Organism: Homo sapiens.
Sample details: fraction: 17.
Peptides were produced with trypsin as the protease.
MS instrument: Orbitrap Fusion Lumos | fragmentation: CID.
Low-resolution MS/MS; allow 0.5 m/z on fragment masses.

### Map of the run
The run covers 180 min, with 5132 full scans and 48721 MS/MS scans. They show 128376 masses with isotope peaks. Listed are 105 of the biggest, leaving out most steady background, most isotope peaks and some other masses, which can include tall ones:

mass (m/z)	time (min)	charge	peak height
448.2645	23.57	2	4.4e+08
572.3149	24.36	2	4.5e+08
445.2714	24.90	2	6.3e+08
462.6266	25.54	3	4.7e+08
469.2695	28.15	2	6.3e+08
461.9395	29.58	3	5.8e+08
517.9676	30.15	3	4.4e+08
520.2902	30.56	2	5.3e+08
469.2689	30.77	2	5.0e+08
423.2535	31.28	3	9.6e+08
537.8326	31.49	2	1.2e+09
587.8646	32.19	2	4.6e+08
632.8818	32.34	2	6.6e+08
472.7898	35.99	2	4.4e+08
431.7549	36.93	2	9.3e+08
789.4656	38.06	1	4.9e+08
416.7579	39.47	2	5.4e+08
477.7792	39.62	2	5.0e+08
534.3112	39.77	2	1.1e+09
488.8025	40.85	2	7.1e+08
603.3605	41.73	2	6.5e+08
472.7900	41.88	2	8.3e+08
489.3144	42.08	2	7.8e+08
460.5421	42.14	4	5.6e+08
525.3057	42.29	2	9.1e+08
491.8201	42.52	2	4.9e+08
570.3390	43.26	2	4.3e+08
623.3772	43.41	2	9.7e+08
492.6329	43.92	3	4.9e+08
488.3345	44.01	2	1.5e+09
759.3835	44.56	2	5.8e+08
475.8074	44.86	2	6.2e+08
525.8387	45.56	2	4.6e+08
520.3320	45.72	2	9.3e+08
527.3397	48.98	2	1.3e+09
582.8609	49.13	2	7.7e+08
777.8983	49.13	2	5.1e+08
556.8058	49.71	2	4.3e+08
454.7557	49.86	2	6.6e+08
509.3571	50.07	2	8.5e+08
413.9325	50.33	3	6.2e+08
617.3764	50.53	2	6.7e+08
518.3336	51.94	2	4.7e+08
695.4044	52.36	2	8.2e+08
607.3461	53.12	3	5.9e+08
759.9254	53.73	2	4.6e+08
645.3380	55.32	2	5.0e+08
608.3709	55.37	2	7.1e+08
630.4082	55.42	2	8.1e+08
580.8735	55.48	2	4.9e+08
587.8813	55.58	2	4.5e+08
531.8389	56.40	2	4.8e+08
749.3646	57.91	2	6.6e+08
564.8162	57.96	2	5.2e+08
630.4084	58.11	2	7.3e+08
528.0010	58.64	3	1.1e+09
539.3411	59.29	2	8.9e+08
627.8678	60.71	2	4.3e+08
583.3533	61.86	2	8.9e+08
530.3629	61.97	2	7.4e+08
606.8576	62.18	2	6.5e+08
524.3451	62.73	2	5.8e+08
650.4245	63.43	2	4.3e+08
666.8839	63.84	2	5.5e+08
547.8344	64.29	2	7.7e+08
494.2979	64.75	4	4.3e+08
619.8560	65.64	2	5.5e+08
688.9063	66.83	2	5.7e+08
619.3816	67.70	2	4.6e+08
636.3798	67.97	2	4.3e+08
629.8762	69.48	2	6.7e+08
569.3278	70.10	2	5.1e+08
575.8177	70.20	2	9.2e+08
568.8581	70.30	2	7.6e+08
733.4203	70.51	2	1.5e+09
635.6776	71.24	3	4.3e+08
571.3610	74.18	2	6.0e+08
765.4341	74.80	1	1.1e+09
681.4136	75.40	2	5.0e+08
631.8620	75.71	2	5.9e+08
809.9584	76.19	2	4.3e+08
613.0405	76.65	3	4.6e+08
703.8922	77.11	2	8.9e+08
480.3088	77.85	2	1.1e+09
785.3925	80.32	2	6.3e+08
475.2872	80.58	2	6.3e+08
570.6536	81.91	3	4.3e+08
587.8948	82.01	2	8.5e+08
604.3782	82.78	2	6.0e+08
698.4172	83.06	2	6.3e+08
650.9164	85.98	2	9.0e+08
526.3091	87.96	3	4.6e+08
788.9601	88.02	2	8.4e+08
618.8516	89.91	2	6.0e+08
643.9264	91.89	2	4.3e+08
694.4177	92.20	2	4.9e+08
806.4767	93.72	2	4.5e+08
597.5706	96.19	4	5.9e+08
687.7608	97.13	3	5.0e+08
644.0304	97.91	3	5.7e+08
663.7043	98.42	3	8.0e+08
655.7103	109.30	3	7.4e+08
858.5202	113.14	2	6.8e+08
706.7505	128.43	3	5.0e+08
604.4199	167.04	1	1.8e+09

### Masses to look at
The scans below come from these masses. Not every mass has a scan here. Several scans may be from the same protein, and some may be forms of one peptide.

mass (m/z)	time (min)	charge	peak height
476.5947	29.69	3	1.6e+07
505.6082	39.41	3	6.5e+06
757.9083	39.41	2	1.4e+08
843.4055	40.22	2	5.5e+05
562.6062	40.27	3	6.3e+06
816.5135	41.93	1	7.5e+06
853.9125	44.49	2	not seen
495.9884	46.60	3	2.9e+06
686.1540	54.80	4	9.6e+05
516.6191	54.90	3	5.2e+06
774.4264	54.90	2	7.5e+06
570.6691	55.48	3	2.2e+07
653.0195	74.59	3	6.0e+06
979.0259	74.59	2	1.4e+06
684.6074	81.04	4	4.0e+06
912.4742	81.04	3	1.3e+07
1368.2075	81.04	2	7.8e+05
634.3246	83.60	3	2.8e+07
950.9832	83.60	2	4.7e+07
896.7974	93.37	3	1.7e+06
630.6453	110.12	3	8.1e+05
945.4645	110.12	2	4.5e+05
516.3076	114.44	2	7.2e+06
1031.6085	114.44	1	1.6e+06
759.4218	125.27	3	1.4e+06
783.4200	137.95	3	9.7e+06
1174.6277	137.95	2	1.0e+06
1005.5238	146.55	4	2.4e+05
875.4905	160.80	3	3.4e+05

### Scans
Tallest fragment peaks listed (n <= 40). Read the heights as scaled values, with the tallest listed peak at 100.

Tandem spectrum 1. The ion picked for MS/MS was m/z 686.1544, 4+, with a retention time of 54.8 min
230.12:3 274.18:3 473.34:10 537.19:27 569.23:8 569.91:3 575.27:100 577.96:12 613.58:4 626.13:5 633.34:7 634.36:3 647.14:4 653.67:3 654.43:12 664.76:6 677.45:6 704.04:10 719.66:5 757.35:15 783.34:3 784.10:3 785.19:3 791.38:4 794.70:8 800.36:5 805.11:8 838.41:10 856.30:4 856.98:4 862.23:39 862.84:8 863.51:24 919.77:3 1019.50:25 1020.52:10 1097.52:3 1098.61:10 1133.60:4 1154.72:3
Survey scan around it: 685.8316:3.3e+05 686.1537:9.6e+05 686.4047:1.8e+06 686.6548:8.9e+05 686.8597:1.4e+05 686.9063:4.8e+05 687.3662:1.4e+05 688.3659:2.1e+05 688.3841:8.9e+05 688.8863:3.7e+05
Top hit: [TMT6plex]-NSSDSAIDNPK[TMT6plex]PNK[TMT6plex]LPK[TMT6plex] [99%]
Protein: Transcriptional regulator ATRX (ATRX, P46100)
Peak annotations: y2 at 473.34; y6 at 1154.72; y6 2+ at 577.96; y8 2+ at 805.11; y8 3+ at 537.19; y9 2+ at 862.23; y9 3+ at 575.27; y10 2+ at 919.77; y10 3+ at 613.58; y13 3+ at 704.04; y16 3+ at 800.36; b4 at 633.34; b6 at 791.38; b8 at 1019.50; b9 at 1133.60; b15 3+ at 757.35; b4 isotope at 634.36; b8 isotope at 1020.52

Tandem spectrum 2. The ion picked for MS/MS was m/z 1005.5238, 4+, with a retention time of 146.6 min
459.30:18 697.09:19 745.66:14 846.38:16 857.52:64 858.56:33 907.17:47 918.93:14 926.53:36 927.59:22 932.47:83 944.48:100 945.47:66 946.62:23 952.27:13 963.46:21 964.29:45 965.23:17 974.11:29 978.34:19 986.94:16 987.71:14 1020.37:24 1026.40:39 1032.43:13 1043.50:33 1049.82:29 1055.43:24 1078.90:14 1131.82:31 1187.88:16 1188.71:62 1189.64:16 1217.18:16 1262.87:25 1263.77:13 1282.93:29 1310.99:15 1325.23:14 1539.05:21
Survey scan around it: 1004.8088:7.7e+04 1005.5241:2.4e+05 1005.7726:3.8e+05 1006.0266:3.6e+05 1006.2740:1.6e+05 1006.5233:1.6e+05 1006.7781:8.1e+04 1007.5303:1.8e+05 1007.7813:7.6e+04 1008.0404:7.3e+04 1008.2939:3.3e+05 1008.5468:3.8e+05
Top hit: [TMT6plex]-LILELDPTFEPIPTHMNALGSQANGSVSPDSVGGGLR [60%]
Protein: Tensin-3 (TNS3, Q68CZ2), if the peptide is right
Peak annotations: y5 at 459.30; y9 at 857.52; y10 at 944.48; y11 at 1043.50; b6 at 926.53; b18 2+ at 1131.82; y21-NH3 2+ or y21-H2O 2+ at 963.46; y9 isotope at 858.56; b6 isotope at 927.59; y10 isotope at 945.47

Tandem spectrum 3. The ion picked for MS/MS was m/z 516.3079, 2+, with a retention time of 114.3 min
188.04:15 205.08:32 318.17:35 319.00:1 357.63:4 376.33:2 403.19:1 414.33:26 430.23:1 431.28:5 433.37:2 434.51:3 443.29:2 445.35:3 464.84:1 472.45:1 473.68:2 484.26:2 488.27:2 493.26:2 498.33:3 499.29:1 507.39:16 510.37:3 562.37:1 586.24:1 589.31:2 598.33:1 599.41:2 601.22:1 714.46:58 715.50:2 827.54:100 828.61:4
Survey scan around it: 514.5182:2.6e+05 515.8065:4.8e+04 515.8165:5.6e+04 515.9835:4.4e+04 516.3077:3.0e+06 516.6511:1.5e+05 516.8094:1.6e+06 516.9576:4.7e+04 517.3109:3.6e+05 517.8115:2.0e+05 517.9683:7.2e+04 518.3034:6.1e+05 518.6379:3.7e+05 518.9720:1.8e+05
Top hit: [TMT6plex]-NVTGILW [99%]
Protein: Plakophilin-3 (PKP3, Q9Y446)
Peak annotations: y1 at 205.08; y2 at 318.17; y3 at 431.28; y4 at 488.27; b2 at 443.29; b5 at 714.46; b6 at 827.54; y1-NH3 at 188.04; prec-H2O 2+ at 507.39; b5 isotope at 715.50; b6 isotope at 828.61

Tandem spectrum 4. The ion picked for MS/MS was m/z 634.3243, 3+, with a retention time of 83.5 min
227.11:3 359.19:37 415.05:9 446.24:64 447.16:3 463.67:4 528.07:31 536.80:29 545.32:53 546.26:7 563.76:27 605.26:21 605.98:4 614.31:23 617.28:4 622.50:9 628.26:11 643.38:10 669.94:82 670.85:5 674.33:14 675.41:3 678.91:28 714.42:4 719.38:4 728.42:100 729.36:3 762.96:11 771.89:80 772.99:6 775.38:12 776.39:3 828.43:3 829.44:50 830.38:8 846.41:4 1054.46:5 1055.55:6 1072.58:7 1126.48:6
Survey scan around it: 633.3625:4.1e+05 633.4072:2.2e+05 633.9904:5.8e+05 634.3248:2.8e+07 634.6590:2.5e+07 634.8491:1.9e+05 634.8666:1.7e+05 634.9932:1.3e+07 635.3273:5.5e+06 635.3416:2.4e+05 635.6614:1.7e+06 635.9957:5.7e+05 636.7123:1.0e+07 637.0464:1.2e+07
Top hit: [TMT6plex]-AGGLDWPEATEVSPSR [99%]
Protein: Plakophilin-3 (PKP3, Q9Y446)
Peak annotations: y3 at 359.19; y4 at 446.24; y5 at 545.32; y6 at 674.33; y7 at 775.38; y8 at 846.41; y10 at 1072.58; y10 2+ at 536.80; b5 at 643.38; b6 at 829.44; b8 at 1055.55; b8 2+ at 528.07; b9 at 1126.48; b9 2+ at 563.76; b10 2+ at 614.31; b12 2+ at 728.42; b13 2+ at 771.89; y8-H2O at 828.43; y10-H2O at 1054.46; b10-H2O 2+ at 605.26; b11-H2O 2+ at 669.94; b12-H2O 2+ at 719.38; b13-H2O 2+ at 762.96; prec-H2O 3+ at 628.26; y4 isotope at 447.16; y5 isotope at 546.26; y6 isotope at 675.41; y7 isotope at 776.39; b6 isotope at 830.38

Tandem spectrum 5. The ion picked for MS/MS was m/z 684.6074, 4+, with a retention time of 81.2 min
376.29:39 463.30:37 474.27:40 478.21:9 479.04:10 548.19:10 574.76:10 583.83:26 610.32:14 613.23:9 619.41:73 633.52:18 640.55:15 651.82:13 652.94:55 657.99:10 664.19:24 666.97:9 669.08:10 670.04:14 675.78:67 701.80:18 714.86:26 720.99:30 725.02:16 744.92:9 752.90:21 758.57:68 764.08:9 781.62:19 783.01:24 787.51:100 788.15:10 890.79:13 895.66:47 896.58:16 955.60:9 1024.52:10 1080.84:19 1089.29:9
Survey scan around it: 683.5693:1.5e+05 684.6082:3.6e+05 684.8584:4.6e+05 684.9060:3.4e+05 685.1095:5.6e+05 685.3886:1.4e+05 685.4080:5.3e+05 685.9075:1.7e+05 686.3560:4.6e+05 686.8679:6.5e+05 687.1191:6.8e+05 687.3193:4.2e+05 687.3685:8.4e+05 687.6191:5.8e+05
Top hit: [TMT6plex]-EALGQAGVSETDNSSQDALGLSK[TMT6plex] [90%]
Protein: Liprin-alpha-1 (PPFIA1, Q13136)
Peak annotations: y1 at 376.29; y2 at 463.30; y4 at 633.52; y13 2+ at 783.01; b8 at 955.60; b20 2+ at 1080.84; b9-H2O at 1024.52

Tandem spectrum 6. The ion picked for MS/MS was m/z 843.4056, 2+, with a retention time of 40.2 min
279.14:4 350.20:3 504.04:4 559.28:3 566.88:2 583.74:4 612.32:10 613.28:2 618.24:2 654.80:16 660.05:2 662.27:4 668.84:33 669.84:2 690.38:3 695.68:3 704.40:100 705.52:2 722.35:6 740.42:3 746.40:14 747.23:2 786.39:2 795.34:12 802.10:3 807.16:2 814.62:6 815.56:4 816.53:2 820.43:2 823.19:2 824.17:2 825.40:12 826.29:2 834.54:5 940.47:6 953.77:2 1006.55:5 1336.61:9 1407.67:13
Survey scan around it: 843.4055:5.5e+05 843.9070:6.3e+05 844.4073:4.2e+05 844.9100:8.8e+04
Top hit: [TMT6plex]-HHNQPYC[Carbamidomethyl]GIAPY [99%]
Protein: U1 small nuclear ribonucleoprotein 70 kDa (SNRNP70, P08621)
Peak annotations: y2 at 279.14; y3 at 350.20; y8 at 940.47; b4 at 746.40; b6 at 1006.55; b7 2+ at 583.74; b8 2+ at 612.32; b9 at 1336.61; b9 2+ at 668.84; b10 at 1407.67; b10 2+ at 704.40; y6-H2O at 662.27; b5-H2O at 825.40; prec-H2O 2+ at 834.54; b4 isotope at 747.23; b5-H2O isotope at 826.29

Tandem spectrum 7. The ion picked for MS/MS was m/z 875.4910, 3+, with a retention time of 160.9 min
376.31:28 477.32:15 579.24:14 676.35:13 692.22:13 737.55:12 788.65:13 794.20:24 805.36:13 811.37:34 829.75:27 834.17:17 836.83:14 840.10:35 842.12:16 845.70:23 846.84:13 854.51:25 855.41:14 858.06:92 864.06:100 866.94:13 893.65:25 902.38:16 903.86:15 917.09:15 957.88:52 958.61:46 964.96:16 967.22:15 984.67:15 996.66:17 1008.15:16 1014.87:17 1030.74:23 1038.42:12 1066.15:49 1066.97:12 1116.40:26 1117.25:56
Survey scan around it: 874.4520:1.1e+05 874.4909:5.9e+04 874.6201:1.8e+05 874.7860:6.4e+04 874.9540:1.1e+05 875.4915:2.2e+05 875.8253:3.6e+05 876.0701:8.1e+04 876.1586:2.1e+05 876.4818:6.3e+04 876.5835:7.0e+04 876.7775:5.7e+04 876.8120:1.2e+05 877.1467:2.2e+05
Top hit: not identified

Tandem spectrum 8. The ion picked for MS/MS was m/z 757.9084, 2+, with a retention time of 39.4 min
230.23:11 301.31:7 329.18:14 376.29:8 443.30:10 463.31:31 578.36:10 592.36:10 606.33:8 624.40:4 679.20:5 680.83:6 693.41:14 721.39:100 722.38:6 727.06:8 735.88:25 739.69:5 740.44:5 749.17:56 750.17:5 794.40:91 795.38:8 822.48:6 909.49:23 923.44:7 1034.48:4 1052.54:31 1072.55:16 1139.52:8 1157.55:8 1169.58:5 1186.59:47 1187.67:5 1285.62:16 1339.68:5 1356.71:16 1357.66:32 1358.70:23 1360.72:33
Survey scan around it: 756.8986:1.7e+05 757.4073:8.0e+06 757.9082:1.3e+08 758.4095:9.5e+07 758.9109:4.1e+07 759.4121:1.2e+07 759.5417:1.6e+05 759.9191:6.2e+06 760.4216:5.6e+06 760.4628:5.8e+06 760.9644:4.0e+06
Top hit: [TMT6plex]-VNYDTTESK[TMT6plex] [99%]
Protein: U1 small nuclear ribonucleoprotein 70 kDa (SNRNP70, P08621)
Peak annotations: y1 at 376.29; y2 at 463.31; y3 at 592.36; y4 at 693.41; y5 at 794.40; y6 at 909.49; y7 at 1072.55; y8 at 1186.59; b1 at 329.18; b2 at 443.30; b3 at 606.33; b4 at 721.39; b5 at 822.48; b6 at 923.44; b7 at 1052.54; b8 at 1139.52; y8-NH3 at 1169.58; b7-H2O at 1034.48; a1 at 301.31; a3 at 578.36; prec-H2O 2+ at 749.17; b4 isotope at 722.38; y5 isotope at 795.38; y8 isotope at 1187.67

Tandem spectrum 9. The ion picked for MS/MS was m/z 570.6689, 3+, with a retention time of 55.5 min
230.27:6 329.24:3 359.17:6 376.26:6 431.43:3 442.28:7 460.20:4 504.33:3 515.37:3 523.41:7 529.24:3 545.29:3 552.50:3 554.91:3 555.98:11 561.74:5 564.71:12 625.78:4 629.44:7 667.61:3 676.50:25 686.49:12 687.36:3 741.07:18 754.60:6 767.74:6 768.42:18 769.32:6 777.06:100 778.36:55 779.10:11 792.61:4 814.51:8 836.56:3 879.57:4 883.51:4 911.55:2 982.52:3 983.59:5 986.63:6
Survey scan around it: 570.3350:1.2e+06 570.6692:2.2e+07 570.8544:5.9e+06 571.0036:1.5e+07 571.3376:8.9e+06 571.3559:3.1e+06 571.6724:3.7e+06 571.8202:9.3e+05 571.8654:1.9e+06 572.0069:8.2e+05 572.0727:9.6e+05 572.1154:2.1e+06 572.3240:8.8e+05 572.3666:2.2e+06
Top hit: [TMT6plex]-ETLLQSYNK[TMT6plex]R [99%]
Protein: Mediator of RNA polymerase II transcription subunit 22 (MED22, Q15528)
Peak annotations: y9 2+ at 676.50; b1 at 359.17; b2 at 460.20; b4 at 686.49; b5 at 814.51; b9 2+ at 768.42; y2-NH3 at 515.37; y3-NH3 at 629.44; b6-H2O at 883.51; a3 at 545.29; prec-H2O 3+ at 564.71; b4 isotope at 687.36

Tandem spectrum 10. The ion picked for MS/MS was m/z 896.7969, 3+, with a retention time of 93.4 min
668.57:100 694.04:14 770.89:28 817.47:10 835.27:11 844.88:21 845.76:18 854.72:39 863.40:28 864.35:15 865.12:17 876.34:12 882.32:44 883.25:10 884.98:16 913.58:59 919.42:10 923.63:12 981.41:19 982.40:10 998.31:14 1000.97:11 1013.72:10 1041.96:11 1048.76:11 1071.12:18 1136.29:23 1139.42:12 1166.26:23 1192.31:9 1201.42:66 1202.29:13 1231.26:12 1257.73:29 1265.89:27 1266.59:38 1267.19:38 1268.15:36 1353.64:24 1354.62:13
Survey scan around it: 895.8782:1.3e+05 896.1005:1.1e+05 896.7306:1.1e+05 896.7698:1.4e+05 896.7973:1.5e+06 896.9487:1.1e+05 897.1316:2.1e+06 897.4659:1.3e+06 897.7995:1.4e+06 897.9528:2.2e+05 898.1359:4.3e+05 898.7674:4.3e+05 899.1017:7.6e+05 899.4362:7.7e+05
Top hit: [TMT6plex]-ETFSSAEGTVDK[TMT6plex]DTTIMELR [99%]
Protein: Transcriptional regulator ATRX (ATRX, P46100)
Peak annotations: y7 at 863.40; y13 2+ at 854.72; y14 2+ at 919.42; y16 2+ at 998.31; y17 2+ at 1041.96; b7 at 981.41; b9 at 1139.42; b11 at 1353.64; b13 2+ at 913.58; b16 2+ at 1071.12; b18 2+ at 1201.42; b19 2+ at 1257.73; y9 2+ or b11-H2O 2+ at 668.57; y7 isotope at 864.35; b7 isotope at 982.40; b11 isotope at 1354.62

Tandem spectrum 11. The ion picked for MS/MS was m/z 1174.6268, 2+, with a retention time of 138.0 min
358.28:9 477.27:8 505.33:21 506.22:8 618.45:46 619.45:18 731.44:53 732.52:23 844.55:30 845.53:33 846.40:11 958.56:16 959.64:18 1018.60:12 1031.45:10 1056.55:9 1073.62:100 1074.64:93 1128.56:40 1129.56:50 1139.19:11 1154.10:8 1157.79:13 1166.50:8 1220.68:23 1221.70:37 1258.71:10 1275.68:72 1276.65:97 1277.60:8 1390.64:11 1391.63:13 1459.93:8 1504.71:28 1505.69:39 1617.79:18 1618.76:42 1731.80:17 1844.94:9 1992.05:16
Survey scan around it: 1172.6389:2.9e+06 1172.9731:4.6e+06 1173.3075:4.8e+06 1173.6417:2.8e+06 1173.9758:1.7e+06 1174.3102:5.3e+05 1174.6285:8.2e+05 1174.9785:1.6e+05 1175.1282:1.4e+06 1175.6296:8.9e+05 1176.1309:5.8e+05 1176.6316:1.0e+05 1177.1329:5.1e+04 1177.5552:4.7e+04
Top hit: [TMT6plex]-QFLILNDFPSVNEAIDQR [99%]
Protein: Mediator of RNA polymerase II transcription subunit 22 (MED22, Q15528)
Peak annotations: y7 at 845.53; y9 at 1031.45; y10 at 1128.56; y11 at 1275.68; y12 at 1390.64; y13 at 1504.71; y14 at 1617.79; b1 at 358.28; b2 at 505.33; b3 at 618.45; b5 at 844.55; b6 at 958.56; b7 at 1073.62; b8 at 1220.68; b7-NH3 at 1056.55; a2 at 477.27; b4 or y6 at 731.44; prec-NH3 2+ at 1166.50; b2 isotope at 506.22; b3 isotope at 619.45; y7 isotope at 846.40

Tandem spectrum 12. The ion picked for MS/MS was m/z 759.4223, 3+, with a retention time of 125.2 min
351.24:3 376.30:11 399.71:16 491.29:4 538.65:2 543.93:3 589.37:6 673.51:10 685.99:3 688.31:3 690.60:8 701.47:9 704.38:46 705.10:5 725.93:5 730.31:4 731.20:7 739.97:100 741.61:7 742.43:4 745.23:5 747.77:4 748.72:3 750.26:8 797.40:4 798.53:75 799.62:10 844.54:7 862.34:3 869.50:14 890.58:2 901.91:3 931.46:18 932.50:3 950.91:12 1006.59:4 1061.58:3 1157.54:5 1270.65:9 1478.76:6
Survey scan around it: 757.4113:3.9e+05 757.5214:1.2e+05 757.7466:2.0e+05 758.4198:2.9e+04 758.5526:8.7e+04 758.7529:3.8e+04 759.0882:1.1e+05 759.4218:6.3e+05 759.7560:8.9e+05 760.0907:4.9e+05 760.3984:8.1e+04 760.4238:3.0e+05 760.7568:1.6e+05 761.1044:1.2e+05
Top hit: [TMT6plex]-IMDVGWPELHAPPLDK[TMT6plex] [99%]
Protein: Tensin-3 (TNS3, Q68CZ2)
Peak annotations: y1 at 376.30; y2 at 491.29; y4 at 701.47; y4 2+ at 351.24; y5 at 798.53; y5 2+ at 399.71; y6 at 869.50; y7 at 1006.59; y10 2+ at 673.51; y13 2+ at 844.54; y14 2+ at 901.91; b3 at 589.37; b4 at 688.31; b6 at 931.46; b8 at 1157.54; b9 at 1270.65; b10 2+ at 704.38; b11 at 1478.76; b11 2+ at 739.97; b15 2+ at 950.91; y5 isotope at 799.62; b6 isotope at 932.50

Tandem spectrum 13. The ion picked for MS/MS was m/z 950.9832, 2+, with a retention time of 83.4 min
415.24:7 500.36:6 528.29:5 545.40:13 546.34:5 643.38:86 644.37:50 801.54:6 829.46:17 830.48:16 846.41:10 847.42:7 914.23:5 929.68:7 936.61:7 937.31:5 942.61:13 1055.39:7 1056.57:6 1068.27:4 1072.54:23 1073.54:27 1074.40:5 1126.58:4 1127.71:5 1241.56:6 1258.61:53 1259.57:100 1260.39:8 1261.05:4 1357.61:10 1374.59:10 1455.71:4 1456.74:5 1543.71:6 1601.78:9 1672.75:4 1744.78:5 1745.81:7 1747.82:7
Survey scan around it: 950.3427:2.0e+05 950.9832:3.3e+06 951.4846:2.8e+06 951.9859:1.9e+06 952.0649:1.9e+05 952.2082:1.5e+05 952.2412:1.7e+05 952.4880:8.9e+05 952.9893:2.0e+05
Same neutral mass as scan 4, in a different charge state and at about the same time. Recurring here: scan 4's b5, b6, b9, y5, y8 and y10.
Top hit: [TMT6plex]-AGGLDWPEATEVSPSR [99%]
Protein: Plakophilin-3 (PKP3, Q9Y446)
Peak annotations: y5 at 545.40; y8 at 846.41; y10 at 1072.54; y11 at 1258.61; y14 at 1543.71; b3 at 415.24; b5 at 643.38; b6 at 829.46; b9 at 1126.58; b12 at 1455.71; y11-NH3 at 1241.56; a4 at 500.36; a6 at 801.54; y5 isotope at 546.34; y8 isotope at 847.42; b12 isotope at 1456.74

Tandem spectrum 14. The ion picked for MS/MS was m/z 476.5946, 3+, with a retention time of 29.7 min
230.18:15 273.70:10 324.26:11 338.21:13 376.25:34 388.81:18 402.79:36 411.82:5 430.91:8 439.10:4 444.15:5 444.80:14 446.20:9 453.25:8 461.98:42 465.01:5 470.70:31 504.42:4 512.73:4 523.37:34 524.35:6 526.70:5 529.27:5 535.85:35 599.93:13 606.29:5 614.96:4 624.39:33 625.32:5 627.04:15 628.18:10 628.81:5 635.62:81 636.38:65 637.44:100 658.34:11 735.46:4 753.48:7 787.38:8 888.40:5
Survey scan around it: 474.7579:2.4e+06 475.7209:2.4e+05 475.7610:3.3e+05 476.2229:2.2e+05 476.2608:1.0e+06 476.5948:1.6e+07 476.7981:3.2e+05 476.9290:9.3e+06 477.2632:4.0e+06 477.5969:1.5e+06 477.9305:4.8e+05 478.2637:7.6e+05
Top hit: [TMT6plex]-C[Carbamidomethyl]REETFK[TMT6plex] [99%]
Protein: Centrosomal protein of 170 kDa (CEP170, Q5SW79)
Peak annotations: y1 at 376.25; y2 at 523.37; y3 at 624.39; y4 at 753.48; b2 2+ at 273.70; b3 2+ at 338.21; b4 2+ at 402.79; b5 2+ at 453.25; b6 2+ at 526.70; y3-H2O at 606.29; y4-H2O at 735.46; b2-NH3 at 529.27; b3-NH3 at 658.34; b4-NH3 at 787.38; b5-NH3 at 888.40; prec-H2O 3+ at 470.70; y2 isotope at 524.35; y3 isotope at 625.32

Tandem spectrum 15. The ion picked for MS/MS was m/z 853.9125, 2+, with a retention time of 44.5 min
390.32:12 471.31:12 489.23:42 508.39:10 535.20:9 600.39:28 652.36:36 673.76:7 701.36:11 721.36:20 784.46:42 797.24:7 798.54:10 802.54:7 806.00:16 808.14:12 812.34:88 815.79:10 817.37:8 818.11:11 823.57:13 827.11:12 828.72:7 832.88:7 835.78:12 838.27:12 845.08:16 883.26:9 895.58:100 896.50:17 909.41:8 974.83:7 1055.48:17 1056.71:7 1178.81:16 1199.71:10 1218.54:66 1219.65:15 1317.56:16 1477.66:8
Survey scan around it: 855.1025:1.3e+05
Top hit: [TMT6plex]-C[Carbamidomethyl]VYC[Carbamidomethyl]PPPDQVSR [99%]
Protein: Peroxisomal ATPase PEX1 (PEX1, O43933)
Peak annotations: y6 at 701.36; y7 at 798.54; y8 at 895.58; y9 at 1055.48; y10 at 1218.54; y11 at 1317.56; b1 at 390.32; b3 at 652.36; b4 at 812.34; b5 at 909.41; b2-H2O or y4-H2O at 471.31; y4 or b2 at 489.23; prec-H2O 2+ at 845.08; y8 isotope at 896.50; y10 isotope at 1219.65

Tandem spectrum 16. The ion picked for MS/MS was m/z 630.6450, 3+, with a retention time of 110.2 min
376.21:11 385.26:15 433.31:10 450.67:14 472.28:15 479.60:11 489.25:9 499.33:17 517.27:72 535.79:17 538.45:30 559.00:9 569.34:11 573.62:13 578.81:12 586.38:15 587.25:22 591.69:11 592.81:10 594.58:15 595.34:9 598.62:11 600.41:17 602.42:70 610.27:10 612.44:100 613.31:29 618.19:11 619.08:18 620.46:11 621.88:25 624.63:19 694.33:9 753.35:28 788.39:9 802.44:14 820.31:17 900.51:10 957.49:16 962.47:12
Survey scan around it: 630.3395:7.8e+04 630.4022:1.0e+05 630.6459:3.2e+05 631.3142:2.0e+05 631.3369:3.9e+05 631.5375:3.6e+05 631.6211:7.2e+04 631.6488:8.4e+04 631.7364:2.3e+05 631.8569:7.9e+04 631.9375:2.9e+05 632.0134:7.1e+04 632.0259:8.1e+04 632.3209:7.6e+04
Top hit: [TMT6plex]-FTFQFGLDSEEGQR [90%]
Protein: DCN1-like protein 3 (DCUN1D3, Q8IWE4)
Peak annotations: y4 at 489.25; y5 at 618.19; y7 at 820.31; y10 2+ at 569.34; b4 at 753.35; b5 at 900.51; b6 at 957.49; b7 2+ at 535.79

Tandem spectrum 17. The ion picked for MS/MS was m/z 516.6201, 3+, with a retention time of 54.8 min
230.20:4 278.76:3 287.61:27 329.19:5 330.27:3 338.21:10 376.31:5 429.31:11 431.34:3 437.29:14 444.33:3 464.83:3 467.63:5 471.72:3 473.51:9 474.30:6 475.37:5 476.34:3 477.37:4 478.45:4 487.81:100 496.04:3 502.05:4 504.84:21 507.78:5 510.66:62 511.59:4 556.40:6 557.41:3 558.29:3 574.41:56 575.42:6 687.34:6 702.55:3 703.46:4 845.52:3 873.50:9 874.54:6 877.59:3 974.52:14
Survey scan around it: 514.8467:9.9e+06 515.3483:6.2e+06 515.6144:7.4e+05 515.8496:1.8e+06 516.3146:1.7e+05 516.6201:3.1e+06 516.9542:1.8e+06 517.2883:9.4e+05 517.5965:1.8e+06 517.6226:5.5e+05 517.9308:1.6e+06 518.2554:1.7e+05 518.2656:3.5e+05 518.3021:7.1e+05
Top hit: [TMT6plex]-EEAQWTPTK[TMT6plex] [99%]
Protein: Centrosomal protein of 170 kDa (CEP170, Q5SW79)
Peak annotations: y1 at 376.31; y2 at 477.37; y3 at 574.41; y3 2+ at 287.61; y4 2+ at 338.21; y5 2+ at 431.34; b4 at 687.34; b5 at 873.50; b5 2+ at 437.29; b6 at 974.52; b6 2+ at 487.81; y3-H2O at 556.40; prec-H2O 3+ at 510.66; y3 isotope at 575.42; b5 isotope at 874.54

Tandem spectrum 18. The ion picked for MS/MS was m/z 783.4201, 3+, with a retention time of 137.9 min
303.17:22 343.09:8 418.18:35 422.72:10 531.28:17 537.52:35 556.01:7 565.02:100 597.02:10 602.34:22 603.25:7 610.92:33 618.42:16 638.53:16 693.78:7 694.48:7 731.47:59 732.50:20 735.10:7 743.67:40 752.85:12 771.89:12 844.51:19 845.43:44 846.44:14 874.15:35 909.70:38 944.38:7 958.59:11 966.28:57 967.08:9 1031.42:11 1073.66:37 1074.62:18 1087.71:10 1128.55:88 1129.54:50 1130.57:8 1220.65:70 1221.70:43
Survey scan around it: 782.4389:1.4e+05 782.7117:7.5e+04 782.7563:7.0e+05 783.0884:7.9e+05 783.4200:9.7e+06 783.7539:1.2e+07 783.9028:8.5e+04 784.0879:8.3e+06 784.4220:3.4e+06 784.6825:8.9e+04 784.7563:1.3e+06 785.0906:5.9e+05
The same neutral mass as scan 11, in a different charge state and at about the same time. Shared peaks include scan 11's b3, b5, b6, b7, b8, y7, y9 and y10.
Top hit: [TMT6plex]-QFLILNDFPSVNEAIDQR [99%]
Protein: Mediator of RNA polymerase II transcription subunit 22 (MED22, Q15528)
Peak annotations: y2 at 303.17; y3 at 418.18; y4 at 531.28; y5 at 602.34; y7 at 845.43; y8 at 944.38; y9 at 1031.42; y10 at 1128.55; y10 2+ at 565.02; y11 2+ at 638.53; y13 2+ at 752.85; b3 at 618.42; b4 at 731.47; b5 at 844.51; b6 at 958.59; b7 at 1073.66; b8 at 1220.65; b13 2+ at 874.15; b14 2+ at 909.70; b15 2+ at 966.28; b17 2+ at 1087.71; y10-H2O 2+ at 556.01; b10-H2O 2+ at 693.78; b11-H2O 2+ at 743.67; y5 isotope at 603.25; b4 isotope at 732.50; y7 isotope at 846.44; b7 isotope at 1074.62; y10 isotope at 1129.54; b8 isotope at 1221.70

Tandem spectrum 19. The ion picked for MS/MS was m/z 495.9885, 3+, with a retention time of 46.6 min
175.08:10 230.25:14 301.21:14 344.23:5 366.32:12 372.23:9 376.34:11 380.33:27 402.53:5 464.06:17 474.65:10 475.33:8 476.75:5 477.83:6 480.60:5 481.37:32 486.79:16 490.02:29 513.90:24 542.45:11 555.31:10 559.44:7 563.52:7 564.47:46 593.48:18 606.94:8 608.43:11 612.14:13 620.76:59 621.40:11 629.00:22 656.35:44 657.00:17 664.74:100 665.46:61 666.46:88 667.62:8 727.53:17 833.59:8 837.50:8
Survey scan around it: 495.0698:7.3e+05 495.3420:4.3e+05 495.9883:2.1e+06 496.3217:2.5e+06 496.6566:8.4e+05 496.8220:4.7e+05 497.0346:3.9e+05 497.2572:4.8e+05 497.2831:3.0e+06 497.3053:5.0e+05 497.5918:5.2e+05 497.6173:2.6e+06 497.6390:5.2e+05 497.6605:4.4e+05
Top hit: [TMT6plex]-ATK[TMT6plex]PAVTLAR [99%]
Protein: Probable RNA-binding protein 19 (RBM19, Q9Y4C8)
Peak annotations: y1 at 175.08; y5 at 559.44; y7 at 727.53; y9 2+ at 593.48; b1 at 301.21; b3 2+ at 380.33; b6 2+ at 513.90; b7 2+ at 564.47; b8 2+ at 620.76; b9 2+ at 656.35; b8-H2O 2+ at 612.14; prec-H2O 3+ at 490.02

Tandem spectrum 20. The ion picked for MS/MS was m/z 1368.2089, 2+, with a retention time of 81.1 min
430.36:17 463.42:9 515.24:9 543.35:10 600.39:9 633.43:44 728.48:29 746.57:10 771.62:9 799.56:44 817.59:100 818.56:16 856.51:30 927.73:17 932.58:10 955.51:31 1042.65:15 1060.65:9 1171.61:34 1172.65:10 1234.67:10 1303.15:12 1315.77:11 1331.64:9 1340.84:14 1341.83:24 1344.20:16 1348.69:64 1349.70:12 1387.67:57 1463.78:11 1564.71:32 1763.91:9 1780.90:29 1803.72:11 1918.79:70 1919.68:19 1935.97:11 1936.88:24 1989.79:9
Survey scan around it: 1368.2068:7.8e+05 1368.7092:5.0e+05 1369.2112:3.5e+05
Same neutral mass as scan 5, in a different charge state and at about the same time. Recurring here: that scan's b8, y2 and y4.
Top hit: [TMT6plex]-EALGQAGVSETDNSSQDALGLSK[TMT6plex] [99%]
Protein: Liprin-alpha-1 (PPFIA1, Q13136)
Peak annotations: y2 at 463.42; y4 at 633.43; y5 at 746.57; y6 at 817.59; y7 at 932.58; y8 at 1060.65; y10 at 1234.67; y11 at 1348.69; y12 at 1463.78; y13 at 1564.71; y15 at 1780.90; y17 at 1936.88; b2 at 430.36; b3 at 543.35; b4 at 600.39; b5 at 728.48; b6 at 799.56; b7 at 856.51; b8 at 955.51; b9 at 1042.65; b10 at 1171.61; b12 at 1387.67; b16 at 1803.72; b17 at 1918.79; b18 at 1989.79; y11-NH3 at 1331.64; y15-NH3 at 1763.91; a3 at 515.24; a6 at 771.62; a8 at 927.73; y6 isotope at 818.56; b10 isotope at 1172.65; y11 isotope at 1349.70; b17 isotope at 1919.68

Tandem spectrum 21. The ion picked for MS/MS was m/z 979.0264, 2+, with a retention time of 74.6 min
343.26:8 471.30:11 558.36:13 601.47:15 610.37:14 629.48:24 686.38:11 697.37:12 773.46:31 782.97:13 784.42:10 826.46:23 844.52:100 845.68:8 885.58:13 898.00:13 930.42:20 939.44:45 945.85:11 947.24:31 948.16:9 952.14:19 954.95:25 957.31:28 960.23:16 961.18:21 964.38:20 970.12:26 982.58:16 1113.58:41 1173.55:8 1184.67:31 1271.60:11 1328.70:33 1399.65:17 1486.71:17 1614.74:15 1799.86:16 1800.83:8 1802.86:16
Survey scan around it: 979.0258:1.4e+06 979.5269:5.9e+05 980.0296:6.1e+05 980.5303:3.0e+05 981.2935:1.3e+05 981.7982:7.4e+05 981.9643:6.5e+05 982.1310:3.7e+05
Top hit: [TMT6plex]-LQSAGSAMPTSSSFK[TMT6plex] [99%]
Protein: Centrosomal protein of 170 kDa (CEP170, Q5SW79)
Peak annotations: y3 at 610.37; y4 at 697.37; y5 at 784.42; y6 at 885.58; y7 at 982.58; y8 at 1113.58; y9 at 1184.67; y10 at 1271.60; y11 at 1328.70; y12 at 1399.65; y13 at 1486.71; y14 at 1614.74; b1 at 343.26; b2 at 471.30; b3 at 558.36; b4 at 629.48; b5 at 686.38; b6 at 773.46; b7 at 844.52; b10 at 1173.55; b7-H2O at 826.46; a4 at 601.47; prec-H2O 2+ at 970.12; b7 isotope at 845.68

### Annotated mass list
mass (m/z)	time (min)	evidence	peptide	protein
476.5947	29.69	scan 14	[TMT6plex]-C[Carbamidomethyl]REETFK[TMT6plex]	CEP170
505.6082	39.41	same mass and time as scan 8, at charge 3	[TMT6plex]-VNYDTTESK[TMT6plex]	SNRNP70
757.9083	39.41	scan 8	[TMT6plex]-VNYDTTESK[TMT6plex]	SNRNP70
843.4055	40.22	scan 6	[TMT6plex]-HHNQPYC[Carbamidomethyl]GIAPY	SNRNP70
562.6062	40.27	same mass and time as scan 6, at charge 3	[TMT6plex]-HHNQPYC[Carbamidomethyl]GIAPY	SNRNP70
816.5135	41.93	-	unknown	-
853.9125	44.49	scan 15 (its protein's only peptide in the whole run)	[TMT6plex]-C[Carbamidomethyl]VYC[Carbamidomethyl]PPPDQVSR	PEX1 (rests on one peptide)
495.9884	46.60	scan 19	[TMT6plex]-ATK[TMT6plex]PAVTLAR	RBM19
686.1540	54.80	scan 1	[TMT6plex]-NSSDSAIDNPK[TMT6plex]PNK[TMT6plex]LPK[TMT6plex]	ATRX
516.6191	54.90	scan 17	[TMT6plex]-EEAQWTPTK[TMT6plex]	CEP170
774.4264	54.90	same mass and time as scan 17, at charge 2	[TMT6plex]-EEAQWTPTK[TMT6plex]	CEP170
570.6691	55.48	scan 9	[TMT6plex]-ETLLQSYNK[TMT6plex]R	MED22
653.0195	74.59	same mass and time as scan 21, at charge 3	[TMT6plex]-LQSAGSAMPTSSSFK[TMT6plex]	CEP170
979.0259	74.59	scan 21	[TMT6plex]-LQSAGSAMPTSSSFK[TMT6plex]	CEP170
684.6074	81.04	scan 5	[TMT6plex]-EALGQAGVSETDNSSQDALGLSK[TMT6plex]	PPFIA1
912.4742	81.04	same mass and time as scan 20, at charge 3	[TMT6plex]-EALGQAGVSETDNSSQDALGLSK[TMT6plex]	PPFIA1
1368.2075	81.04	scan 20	[TMT6plex]-EALGQAGVSETDNSSQDALGLSK[TMT6plex]	PPFIA1
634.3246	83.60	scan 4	[TMT6plex]-AGGLDWPEATEVSPSR	PKP3
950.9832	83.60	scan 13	[TMT6plex]-AGGLDWPEATEVSPSR	PKP3
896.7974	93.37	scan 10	[TMT6plex]-ETFSSAEGTVDK[TMT6plex]DTTIMELR	ATRX
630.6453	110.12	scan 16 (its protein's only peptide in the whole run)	[TMT6plex]-FTFQFGLDSEEGQR	DCUN1D3 (rests on one peptide)
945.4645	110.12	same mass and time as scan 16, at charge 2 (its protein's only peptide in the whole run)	[TMT6plex]-FTFQFGLDSEEGQR	DCUN1D3 (rests on one peptide)
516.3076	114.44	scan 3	[TMT6plex]-NVTGILW	PKP3
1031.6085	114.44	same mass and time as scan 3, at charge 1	[TMT6plex]-NVTGILW	PKP3
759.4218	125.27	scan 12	[TMT6plex]-IMDVGWPELHAPPLDK[TMT6plex]	TNS3
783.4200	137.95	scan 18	[TMT6plex]-QFLILNDFPSVNEAIDQR	MED22
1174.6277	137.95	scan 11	[TMT6plex]-QFLILNDFPSVNEAIDQR	MED22
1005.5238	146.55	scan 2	[TMT6plex]-LILELDPTFEPIPTHMNALGSQANGSVSPDSVGGGLR (uncertain)	TNS3, if the peptide is right
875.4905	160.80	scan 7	unknown	-

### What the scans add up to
- Scans 1 and 10: 2 peptides of Transcriptional regulator ATRX (ATRX, P46100). These scans cover residues 702-718 and 886-905 of its 2492 residues.
- Scans 3, 4 and 13: 2 peptides of Plakophilin-3 (PKP3, Q9Y446). These scans cover residues 226-241 and 422-428 of its 797 residues.
- Scans 6 and 8: 2 peptides of U1 small nuclear ribonucleoprotein 70 kDa (SNRNP70, P08621). These scans cover residues 33-44 and 110-118 of its 437 residues.
- Scans 9, 11 and 18: 2 peptides of Mediator of RNA polymerase II transcription subunit 22 (MED22, Q15528). These scans cover residues 12-21 and 84-101 of its 200 residues.
- Scans 14, 17 and 21: 3 peptides of Centrosomal protein of 170 kDa (CEP170, Q5SW79). These scans cover residues 755-763, 776-782 and 1268-1282 of its 1584 residues.